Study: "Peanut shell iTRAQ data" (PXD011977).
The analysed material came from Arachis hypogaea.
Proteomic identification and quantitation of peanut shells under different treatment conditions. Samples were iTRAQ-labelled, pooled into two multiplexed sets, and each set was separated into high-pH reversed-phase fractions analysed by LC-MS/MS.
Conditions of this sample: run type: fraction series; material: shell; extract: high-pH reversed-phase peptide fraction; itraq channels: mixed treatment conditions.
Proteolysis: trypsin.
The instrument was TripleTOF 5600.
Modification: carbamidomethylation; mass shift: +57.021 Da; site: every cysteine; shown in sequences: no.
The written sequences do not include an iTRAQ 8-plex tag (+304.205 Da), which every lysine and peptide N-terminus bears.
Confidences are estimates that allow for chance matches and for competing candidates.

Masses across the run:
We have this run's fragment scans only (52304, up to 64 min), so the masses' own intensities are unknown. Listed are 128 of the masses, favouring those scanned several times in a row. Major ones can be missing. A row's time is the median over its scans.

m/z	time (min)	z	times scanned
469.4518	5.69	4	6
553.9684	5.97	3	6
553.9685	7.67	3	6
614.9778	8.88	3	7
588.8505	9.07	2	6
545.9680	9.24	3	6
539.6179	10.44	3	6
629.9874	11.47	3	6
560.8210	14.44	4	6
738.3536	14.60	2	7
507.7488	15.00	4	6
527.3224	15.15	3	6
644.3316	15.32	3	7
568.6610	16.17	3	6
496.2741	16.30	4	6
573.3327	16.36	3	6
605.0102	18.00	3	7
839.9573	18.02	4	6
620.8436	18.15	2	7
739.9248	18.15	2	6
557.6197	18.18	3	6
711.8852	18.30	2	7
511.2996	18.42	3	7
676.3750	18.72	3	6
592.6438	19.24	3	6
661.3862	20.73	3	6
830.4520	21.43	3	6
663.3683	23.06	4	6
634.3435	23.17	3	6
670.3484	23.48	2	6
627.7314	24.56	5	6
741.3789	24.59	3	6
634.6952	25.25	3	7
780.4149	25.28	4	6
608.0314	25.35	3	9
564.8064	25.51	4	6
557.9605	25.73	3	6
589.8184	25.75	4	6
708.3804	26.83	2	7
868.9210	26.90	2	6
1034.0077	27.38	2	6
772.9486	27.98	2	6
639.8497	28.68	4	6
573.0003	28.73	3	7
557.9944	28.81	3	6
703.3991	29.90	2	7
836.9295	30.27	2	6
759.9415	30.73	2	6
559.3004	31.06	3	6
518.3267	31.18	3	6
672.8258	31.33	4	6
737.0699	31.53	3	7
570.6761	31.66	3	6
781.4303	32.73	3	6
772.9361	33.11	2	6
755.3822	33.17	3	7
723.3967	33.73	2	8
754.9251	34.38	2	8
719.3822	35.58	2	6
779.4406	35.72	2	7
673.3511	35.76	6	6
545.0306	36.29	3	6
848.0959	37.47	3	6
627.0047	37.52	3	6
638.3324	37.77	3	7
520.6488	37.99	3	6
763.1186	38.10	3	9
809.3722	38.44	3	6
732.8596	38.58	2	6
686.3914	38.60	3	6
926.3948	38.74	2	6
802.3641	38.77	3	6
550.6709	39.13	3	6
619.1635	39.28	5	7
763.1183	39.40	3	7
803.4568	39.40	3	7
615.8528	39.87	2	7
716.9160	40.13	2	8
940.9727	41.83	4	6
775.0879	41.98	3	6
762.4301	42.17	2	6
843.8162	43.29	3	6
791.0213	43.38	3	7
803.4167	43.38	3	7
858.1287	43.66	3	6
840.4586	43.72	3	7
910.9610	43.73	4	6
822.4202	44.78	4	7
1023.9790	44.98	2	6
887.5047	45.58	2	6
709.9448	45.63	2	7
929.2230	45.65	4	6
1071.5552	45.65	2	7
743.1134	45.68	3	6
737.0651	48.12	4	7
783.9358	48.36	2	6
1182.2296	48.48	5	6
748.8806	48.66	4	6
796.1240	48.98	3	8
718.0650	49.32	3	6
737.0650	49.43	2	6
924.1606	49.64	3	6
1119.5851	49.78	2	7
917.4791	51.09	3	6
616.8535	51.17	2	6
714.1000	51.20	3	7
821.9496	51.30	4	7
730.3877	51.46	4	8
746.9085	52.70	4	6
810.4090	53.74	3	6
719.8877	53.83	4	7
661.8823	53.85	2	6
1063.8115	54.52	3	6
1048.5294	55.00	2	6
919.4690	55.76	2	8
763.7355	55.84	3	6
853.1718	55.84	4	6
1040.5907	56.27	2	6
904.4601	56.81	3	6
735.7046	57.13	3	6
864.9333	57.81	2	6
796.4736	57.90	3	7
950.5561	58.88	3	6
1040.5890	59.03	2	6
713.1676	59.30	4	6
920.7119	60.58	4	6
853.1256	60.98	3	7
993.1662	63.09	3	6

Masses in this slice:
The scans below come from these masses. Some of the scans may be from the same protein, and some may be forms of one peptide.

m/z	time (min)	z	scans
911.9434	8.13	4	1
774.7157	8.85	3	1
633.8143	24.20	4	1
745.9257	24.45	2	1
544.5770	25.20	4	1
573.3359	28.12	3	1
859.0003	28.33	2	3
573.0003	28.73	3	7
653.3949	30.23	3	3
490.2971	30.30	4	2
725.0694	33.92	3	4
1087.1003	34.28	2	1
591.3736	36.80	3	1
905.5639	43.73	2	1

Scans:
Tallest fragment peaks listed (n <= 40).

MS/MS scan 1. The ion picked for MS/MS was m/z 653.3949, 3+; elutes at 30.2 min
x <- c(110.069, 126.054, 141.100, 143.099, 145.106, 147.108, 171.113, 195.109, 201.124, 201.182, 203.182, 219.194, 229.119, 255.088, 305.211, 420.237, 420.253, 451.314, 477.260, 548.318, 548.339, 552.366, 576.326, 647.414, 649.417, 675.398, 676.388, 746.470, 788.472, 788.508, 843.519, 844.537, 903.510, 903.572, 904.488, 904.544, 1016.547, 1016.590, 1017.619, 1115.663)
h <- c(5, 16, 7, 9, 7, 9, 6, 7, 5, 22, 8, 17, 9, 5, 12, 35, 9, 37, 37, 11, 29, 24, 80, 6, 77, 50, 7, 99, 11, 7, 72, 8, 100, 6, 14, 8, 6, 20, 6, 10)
Best hit: DGVVLDLVPPPTK
Confidence: 0.99
Other candidates: none
Source protein: Oxysterol-binding protein (Ahy_B03g068376, A0A445A9I3)
Peak annotations: [(201.124, "int. LD-CO"), (229.119, "int. LD"), (305.211, "intact tag"), (420.237, "b1"), (451.314, "y1"), (477.260, "b2"), (548.339, "a3"), (552.366, "y2"), (576.326, "b3"), (649.417, "y3"), (675.398, "b4"), (746.470, "y4"), (788.472, "b5"), (843.519, "y5"), (903.510, "b6"), (1016.590, "b7"), (1115.663, "b8")]

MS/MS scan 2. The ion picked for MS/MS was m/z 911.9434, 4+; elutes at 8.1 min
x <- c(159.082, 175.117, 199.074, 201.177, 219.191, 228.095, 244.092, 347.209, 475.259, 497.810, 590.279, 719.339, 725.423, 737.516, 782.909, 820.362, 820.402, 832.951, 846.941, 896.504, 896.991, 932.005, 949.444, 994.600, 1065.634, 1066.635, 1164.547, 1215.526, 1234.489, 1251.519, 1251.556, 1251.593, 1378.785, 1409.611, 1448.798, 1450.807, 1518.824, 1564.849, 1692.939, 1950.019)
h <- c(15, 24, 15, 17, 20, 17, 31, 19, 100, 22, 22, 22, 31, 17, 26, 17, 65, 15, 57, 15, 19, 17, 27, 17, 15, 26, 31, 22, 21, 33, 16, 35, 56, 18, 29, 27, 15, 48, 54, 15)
Best hit: KQEAPSEANQVASSAESASTNETEDGAATR
Confidence: 0.90
Other candidates: none
Source protein: SEC7 domain-containing protein (Ahy_B04g068880, A0A444ZAW5)
Peak annotations: [(175.117, "y1"), (244.092, "int. DGA"), (347.209, "y3"), (475.259, "y5"), (497.810, "b3++"), (590.279, "y6"), (719.339, "y7"), (725.423, "b8++"), (737.516, "b1"), (994.600, "b3"), (1065.634, "b4"), (1251.556, "y12"), (1378.785, "b7"), (1409.611, "y14")]

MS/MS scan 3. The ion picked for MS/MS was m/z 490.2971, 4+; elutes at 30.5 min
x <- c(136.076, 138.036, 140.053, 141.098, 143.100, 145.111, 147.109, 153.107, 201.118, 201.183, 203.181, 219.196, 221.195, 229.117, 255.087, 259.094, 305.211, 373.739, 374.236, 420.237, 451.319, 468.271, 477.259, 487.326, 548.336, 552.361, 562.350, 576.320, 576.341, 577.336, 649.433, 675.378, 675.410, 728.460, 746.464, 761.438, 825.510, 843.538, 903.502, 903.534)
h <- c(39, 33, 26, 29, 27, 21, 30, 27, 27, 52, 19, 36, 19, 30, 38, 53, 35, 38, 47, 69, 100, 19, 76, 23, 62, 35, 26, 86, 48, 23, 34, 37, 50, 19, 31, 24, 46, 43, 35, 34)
Same neutral mass as scan 1, in a different charge state and at about the same time. Shared peaks include scan 1's b2, b3, b4, b6, y1, y2, y4 and y5.
Best hit: DGVVLDLVPPPTK
Confidence: 0.99
Other candidates: none
Source protein: Oxysterol-binding protein (Ahy_B03g068376, A0A445A9I3)
Peak annotations: [(229.117, "int. LD"), (305.211, "intact tag"), (373.739, "y4++"), (420.237, "b1"), (451.319, "y1"), (477.259, "b2"), (548.336, "a3"), (552.361, "y2"), (576.320, "b3"), (577.336, "y8-NH3++"), (675.410, "b4"), (728.460, "y4-H2O"), (746.464, "y4"), (825.510, "y5-H2O"), (843.538, "y5"), (903.502, "b6")]

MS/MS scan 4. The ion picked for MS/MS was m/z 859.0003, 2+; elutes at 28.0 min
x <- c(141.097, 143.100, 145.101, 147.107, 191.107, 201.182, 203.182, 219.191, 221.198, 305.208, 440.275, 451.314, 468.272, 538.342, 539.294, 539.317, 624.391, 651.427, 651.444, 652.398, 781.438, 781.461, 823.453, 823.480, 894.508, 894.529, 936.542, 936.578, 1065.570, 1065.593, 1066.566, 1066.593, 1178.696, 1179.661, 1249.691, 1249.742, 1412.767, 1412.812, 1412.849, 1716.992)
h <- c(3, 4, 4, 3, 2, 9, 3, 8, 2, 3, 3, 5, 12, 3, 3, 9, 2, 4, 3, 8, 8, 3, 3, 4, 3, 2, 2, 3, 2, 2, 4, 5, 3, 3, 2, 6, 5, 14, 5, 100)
Best hit: YALELGDLSK
Confidence: 0.99
Other candidates: none
Source protein: Oxysterol-binding protein (Ahy_B03g068376, A0A445A9I3)
Peak annotations: [(440.275, "a1"), (451.314, "y1"), (468.272, "b1"), (538.342, "y2"), (539.317, "b2"), (624.391, "a3"), (651.427, "y3"), (652.398, "b3"), (781.438, "b4"), (823.480, "y5"), (894.529, "b5"), (936.578, "y6"), (1065.593, "y7"), (1066.566, "b7"), (1178.696, "y8"), (1179.661, "b8"), (1249.742, "y9"), (1716.992, "p")]

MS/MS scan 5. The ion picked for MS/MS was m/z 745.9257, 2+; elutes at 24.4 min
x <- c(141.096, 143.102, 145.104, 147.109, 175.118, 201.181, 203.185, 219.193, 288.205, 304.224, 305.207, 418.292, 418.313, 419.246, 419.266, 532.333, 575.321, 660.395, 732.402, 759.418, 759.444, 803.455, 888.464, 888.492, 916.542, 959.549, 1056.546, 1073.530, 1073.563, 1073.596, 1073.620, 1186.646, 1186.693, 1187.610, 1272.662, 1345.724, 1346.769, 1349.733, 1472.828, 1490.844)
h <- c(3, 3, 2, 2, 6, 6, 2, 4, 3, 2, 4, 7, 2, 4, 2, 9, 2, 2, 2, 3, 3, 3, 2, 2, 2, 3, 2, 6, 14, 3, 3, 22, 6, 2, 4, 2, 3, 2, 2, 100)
Best hit: INAEALLASER
Confidence: 0.99
Other candidates: none
Source protein: Tripeptidyl-peptidase 2 (Ahy_A09g042494, A0A445BG52)
Peak annotations: [(175.118, "y1"), (418.292, "b1"), (532.333, "b2"), (575.321, "y5"), (759.444, "y7"), (803.455, "b5"), (888.492, "y8"), (916.542, "b6"), (1056.546, "y10-NH3"), (1073.563, "y10"), (1490.844, "p")]

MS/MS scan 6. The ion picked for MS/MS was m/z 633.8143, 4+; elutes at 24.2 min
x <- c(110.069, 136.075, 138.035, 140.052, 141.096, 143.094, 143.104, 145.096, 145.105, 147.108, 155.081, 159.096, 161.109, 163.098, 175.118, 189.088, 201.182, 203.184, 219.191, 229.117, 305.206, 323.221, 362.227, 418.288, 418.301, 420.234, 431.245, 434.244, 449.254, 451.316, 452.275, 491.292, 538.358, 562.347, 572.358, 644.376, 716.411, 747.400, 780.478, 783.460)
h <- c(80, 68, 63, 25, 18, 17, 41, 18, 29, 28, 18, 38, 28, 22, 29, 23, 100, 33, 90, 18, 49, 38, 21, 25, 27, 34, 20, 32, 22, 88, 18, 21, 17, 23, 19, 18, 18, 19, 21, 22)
Best hit: no confident match

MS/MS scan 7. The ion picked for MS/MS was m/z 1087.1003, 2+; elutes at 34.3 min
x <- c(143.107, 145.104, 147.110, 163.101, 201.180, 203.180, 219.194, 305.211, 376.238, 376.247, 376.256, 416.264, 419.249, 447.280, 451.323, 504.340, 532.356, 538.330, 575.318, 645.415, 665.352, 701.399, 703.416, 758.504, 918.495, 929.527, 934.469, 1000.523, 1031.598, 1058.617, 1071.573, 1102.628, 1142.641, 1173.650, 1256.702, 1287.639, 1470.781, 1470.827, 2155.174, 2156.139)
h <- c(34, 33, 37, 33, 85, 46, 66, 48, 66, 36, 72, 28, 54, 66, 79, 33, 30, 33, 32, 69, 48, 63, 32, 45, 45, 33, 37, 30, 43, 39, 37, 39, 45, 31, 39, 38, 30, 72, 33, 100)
Best hit: AAQQGSAIAAAVEGVELQR
Confidence: 0.99
Other candidates: none
Source protein: CBS domain-containing protein (Ahy_B08g089189, A0A444XX19)
Peak annotations: [(305.211, "intact tag"), (376.247, "b1"), (416.264, "y3"), (447.280, "b2"), (701.399, "y6"), (703.416, "b4"), (918.495, "b7"), (1000.523, "y9"), (1031.598, "b8"), (1071.573, "y10"), (1102.628, "b9"), (1173.650, "b10"), (1470.781, "y15")]

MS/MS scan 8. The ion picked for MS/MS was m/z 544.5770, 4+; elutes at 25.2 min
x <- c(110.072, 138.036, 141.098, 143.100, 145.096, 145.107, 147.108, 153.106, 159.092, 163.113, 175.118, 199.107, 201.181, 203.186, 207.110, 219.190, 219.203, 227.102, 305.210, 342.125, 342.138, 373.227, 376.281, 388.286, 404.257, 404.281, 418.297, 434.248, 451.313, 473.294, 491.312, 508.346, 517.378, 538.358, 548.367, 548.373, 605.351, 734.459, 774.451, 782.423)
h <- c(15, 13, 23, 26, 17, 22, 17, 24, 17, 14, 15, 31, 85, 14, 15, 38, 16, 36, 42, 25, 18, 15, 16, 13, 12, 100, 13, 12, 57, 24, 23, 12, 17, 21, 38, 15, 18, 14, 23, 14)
Best hit: VIAEGLVPEQTPVSK
Confidence: 0.35
Other candidates: something unlisted (confidence 0.65)
Source protein: CBS domain-containing protein (Ahy_B08g089189, A0A444XX19), if the peptide is right
Peak annotations: [(305.210, "intact tag"), (376.281, "a1"), (404.281, "b1"), (451.313, "y1"), (473.294, "y6-H2O++"), (538.358, "y2"), (734.459, "y4"), (774.451, "b5")]

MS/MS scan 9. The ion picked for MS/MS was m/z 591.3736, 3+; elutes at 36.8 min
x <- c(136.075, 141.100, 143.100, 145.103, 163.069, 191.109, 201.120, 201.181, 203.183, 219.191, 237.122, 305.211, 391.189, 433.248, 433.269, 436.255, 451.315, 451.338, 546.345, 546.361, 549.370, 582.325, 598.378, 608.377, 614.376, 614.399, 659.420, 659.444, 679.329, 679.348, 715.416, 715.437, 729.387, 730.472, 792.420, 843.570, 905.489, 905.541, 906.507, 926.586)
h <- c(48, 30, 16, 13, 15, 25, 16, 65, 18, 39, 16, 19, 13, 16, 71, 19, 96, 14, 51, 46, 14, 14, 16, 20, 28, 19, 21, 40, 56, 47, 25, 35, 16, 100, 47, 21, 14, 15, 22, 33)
Best hit: QILALTLTYK
Confidence: 0.99
Other candidates: none
Source protein: Tripeptidyl-peptidase 2 (Ahy_A09g042494, A0A445BG52)
Peak annotations: [(136.075, "imm. Y"), (305.211, "intact tag"), (433.269, "b1"), (451.315, "y1"), (546.361, "b2"), (614.376, "y2"), (659.444, "b3"), (715.437, "y3"), (730.472, "b4"), (843.570, "b5"), (926.586, "b6-H2O")]

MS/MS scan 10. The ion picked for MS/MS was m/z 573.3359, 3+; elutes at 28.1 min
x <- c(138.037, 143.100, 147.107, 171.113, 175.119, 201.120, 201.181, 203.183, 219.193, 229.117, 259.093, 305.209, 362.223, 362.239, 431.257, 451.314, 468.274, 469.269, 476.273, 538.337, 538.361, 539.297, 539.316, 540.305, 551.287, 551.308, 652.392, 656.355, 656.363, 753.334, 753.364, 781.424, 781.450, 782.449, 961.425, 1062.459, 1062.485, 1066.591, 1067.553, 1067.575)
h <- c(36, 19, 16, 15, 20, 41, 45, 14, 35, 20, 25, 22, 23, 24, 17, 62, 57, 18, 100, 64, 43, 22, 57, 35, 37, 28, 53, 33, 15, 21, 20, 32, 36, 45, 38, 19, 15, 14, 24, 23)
Best hit: YALELGDLSK as its M+1 isotope
Confidence: 0.99
Other candidates: none
Source protein: Oxysterol-binding protein (Ahy_B03g068376, A0A445A9I3)
Peak annotations: [(451.314, "y1"), (468.274, "b1"), (538.361, "y2"), (539.316, "b2"), (652.392, "b3"), (781.450, "b4"), (782.449, "b4 13C"), (1066.591, "b7")]

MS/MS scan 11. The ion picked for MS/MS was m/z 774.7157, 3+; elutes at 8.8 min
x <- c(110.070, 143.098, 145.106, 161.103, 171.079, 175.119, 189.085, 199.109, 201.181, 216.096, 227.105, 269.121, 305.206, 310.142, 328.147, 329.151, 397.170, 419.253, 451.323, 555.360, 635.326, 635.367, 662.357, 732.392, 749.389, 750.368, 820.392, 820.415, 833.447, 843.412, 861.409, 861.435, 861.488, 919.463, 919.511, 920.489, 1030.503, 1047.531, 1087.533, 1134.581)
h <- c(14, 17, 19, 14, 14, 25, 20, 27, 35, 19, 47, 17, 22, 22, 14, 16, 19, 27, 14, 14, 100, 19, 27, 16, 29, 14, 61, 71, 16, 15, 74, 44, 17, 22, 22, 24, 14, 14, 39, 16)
Best hit: NTDPEPETSQVASSTAVER
Confidence: 0.99
Other candidates: none
Source protein: HECT-type E3 ubiquitin transferase (Ahy_A03g010371, A0A445DLX6)
Peak annotations: [(175.119, "y1"), (199.109, "int. PE-CO"), (227.105, "int. PE"), (419.253, "b1"), (635.326, "b3"), (662.357, "y6"), (732.392, "b4"), (749.389, "y7"), (820.415, "y8"), (843.412, "b5-H2O"), (861.435, "b5"), (1030.503, "y10-NH3"), (1047.531, "y10"), (1087.533, "b7"), (1134.581, "y11")]

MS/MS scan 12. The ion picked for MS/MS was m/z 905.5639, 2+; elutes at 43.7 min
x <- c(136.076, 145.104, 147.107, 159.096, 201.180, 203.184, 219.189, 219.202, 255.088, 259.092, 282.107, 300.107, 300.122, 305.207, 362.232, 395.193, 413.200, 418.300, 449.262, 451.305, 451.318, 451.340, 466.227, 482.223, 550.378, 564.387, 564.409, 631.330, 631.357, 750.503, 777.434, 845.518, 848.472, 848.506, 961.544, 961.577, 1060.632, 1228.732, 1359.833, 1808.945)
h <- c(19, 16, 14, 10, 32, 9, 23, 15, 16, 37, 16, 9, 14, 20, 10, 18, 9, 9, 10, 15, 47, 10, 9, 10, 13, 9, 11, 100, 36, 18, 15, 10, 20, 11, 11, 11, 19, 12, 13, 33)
Best hit: GSSLQALVSVLK
Confidence: 0.99
Other candidates: none
Source protein: SEC7 domain-containing protein (Ahy_B04g068880, A0A444ZAW5)
Peak annotations: [(362.232, "b1"), (449.262, "b2"), (451.318, "y1"), (564.409, "y2"), (750.503, "y4"), (777.434, "b5"), (848.472, "b6"), (961.577, "b7"), (1060.632, "b8"), (1228.732, "b10-H2O"), (1359.833, "b11")]

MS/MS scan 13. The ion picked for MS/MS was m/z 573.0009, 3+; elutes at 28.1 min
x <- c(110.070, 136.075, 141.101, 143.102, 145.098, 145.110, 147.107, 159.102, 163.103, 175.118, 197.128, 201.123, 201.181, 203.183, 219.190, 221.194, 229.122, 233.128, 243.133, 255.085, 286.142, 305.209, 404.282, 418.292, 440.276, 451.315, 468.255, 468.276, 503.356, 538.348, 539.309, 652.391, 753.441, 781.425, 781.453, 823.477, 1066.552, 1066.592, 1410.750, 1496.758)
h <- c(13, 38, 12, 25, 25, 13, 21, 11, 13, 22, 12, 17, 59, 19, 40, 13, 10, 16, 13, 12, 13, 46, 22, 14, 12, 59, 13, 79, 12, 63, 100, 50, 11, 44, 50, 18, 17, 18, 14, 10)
Same neutral mass as scan 4, in a different charge state and at about the same time. Shared peaks include that scan's b1, b2, b3, b4, b7, y1, y2 and y5.
Best hit: YALELGDLSK
Confidence: 0.99
Other candidates: none
Source protein: Oxysterol-binding protein (Ahy_B03g068376, A0A445A9I3)
Peak annotations: [(136.075, "imm. Y"), (201.123, "int. LS"), (243.133, "int. LE"), (305.209, "intact tag"), (440.276, "a1"), (451.315, "y1"), (468.276, "b1"), (538.348, "y2"), (539.309, "b2"), (652.391, "b3"), (753.441, "a4"), (781.425, "b4"), (823.477, "y5"), (1066.552, "b7")]

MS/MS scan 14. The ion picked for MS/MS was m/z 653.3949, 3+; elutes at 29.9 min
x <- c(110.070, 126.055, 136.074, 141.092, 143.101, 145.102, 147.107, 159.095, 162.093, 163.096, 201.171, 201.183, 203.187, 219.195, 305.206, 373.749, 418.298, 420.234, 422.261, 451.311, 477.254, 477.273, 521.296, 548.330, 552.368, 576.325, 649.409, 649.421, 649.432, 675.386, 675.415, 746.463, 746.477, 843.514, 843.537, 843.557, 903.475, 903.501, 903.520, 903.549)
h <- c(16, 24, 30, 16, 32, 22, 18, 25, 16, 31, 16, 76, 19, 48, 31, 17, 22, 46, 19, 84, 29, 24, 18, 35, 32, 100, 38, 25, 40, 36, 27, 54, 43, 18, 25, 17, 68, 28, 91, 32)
Same precursor as scan 1 and at about the same time. Shared peaks include scan 1's b3, b4, b6, y1, y2, y3, y4 and y5.
Best hit: DGVVLDLVPPPTK
Confidence: 0.99
Other candidates: none
Source protein: Oxysterol-binding protein (Ahy_B03g068376, A0A445A9I3)
Peak annotations: [(420.234, "b1"), (422.261, "y5++"), (451.311, "y1"), (477.254, "b2"), (548.330, "a3"), (552.368, "y2"), (576.325, "b3"), (649.421, "y3"), (675.386, "b4"), (746.477, "y4"), (843.514, "y5"), (903.501, "b6")]

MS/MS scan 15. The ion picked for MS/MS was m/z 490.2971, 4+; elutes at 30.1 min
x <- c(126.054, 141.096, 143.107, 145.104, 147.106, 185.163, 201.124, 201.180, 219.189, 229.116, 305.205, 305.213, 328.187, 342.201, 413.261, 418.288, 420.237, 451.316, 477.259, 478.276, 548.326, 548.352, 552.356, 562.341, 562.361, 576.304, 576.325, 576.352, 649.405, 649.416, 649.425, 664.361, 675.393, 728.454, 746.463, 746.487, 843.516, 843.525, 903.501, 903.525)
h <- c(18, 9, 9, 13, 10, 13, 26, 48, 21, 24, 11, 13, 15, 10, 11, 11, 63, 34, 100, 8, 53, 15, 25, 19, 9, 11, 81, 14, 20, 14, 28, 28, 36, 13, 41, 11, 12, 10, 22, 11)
The same precursor as scan 3 and at about the same time. The peaks in common include scan 3's b1, b2, b3, b6, y1, y2, y4 and y5.
Best hit: DGVVLDLVPPPTK
Confidence: 0.99
Other candidates: none
Source protein: Oxysterol-binding protein (Ahy_B03g068376, A0A445A9I3)
Peak annotations: [(201.124, "int. LD-CO"), (229.116, "int. LD"), (305.213, "intact tag"), (342.201, "int. LDL"), (413.261, "y5-H2O++"), (420.237, "b1"), (451.316, "y1"), (477.259, "b2"), (548.326, "a3"), (552.356, "y2"), (576.325, "b3"), (649.416, "y3"), (675.393, "b4"), (728.454, "y4-H2O"), (746.463, "y4"), (843.525, "y5"), (903.501, "b6")]

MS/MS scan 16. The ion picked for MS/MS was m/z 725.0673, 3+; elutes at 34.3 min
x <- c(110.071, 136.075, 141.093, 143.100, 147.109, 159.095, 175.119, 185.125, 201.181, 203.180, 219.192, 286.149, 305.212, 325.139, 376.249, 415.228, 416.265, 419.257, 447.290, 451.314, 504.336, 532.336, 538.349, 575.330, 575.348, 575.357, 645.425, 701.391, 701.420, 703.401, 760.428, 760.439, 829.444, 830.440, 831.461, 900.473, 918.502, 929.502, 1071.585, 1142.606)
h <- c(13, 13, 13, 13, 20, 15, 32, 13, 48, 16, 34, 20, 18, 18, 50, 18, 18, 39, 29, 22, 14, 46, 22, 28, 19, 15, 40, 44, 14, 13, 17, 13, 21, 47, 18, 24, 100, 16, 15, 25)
The same neutral mass as scan 7, at another charge and at about the same time. Recurring here: that scan's b1, b2, b4, b7, y3, y6 and y10.
Best hit: AAQQGSAIAAAVEGVELQR
Confidence: 0.99
Other candidates: none
Source protein: CBS domain-containing protein (Ahy_B08g089189, A0A444XX19)
Peak annotations: [(175.119, "y1"), (286.149, "y2-NH3"), (305.212, "intact tag"), (376.249, "b1"), (416.265, "y3"), (447.290, "b2"), (575.348, "b3"), (701.391, "y6"), (703.401, "b4"), (760.428, "b5"), (829.444, "b6-H2O"), (830.440, "y7"), (900.473, "b7-H2O"), (918.502, "b7"), (929.502, "y8"), (1071.585, "y10"), (1142.606, "y11")]

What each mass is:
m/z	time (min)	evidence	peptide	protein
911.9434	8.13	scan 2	KQEAPSEANQVASSAESASTNETEDGAATR	SEC7 domain-containing protein (A0A444ZAW5)
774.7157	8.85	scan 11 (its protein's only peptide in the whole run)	NTDPEPETSQVASSTAVER	HECT-type E3 ubiquitin transferase (A0A445DLX6) (rests on one peptide)
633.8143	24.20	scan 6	not assigned	-
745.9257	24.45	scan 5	INAEALLASER	Tripeptidyl-peptidase 2 (A0A445BG52)
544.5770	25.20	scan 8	VIAEGLVPEQTPVSK (only a guess)	CBS domain-containing protein (A0A444XX19), if the peptide is right
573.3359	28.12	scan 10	YALELGDLSK as its M+1 isotope	Oxysterol-binding protein (A0A445A9I3)
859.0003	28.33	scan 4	YALELGDLSK	Oxysterol-binding protein (A0A445A9I3)
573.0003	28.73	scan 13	YALELGDLSK	Oxysterol-binding protein (A0A445A9I3)
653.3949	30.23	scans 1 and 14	DGVVLDLVPPPTK	Oxysterol-binding protein (A0A445A9I3)
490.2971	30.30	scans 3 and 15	DGVVLDLVPPPTK	Oxysterol-binding protein (A0A445A9I3)
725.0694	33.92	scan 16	AAQQGSAIAAAVEGVELQR	CBS domain-containing protein (A0A444XX19)
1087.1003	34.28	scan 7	AAQQGSAIAAAVEGVELQR	CBS domain-containing protein (A0A444XX19)
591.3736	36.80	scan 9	QILALTLTYK	Tripeptidyl-peptidase 2 (A0A445BG52)
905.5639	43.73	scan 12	GSSLQALVSVLK	SEC7 domain-containing protein (A0A444ZAW5)

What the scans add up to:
- Scans 1, 3, 4, 10, 13, 14 and 15: 2 peptides of Oxysterol-binding protein (Ahy_B03g068376, A0A445A9I3). These scans cover residues 216-228 and 359-368 of its 456 residues.
- Scans 2 and 12: 2 peptides of SEC7 domain-containing protein (Ahy_B04g068880, A0A444ZAW5). These scans cover residues 44-73 and 519-530 of its 1757 residues.
- Scans 5 and 9: 2 peptides of Tripeptidyl-peptidase 2 (Ahy_A09g042494, A0A445BG52). These scans cover residues 897-907 and 943-952 of its 1391 residues.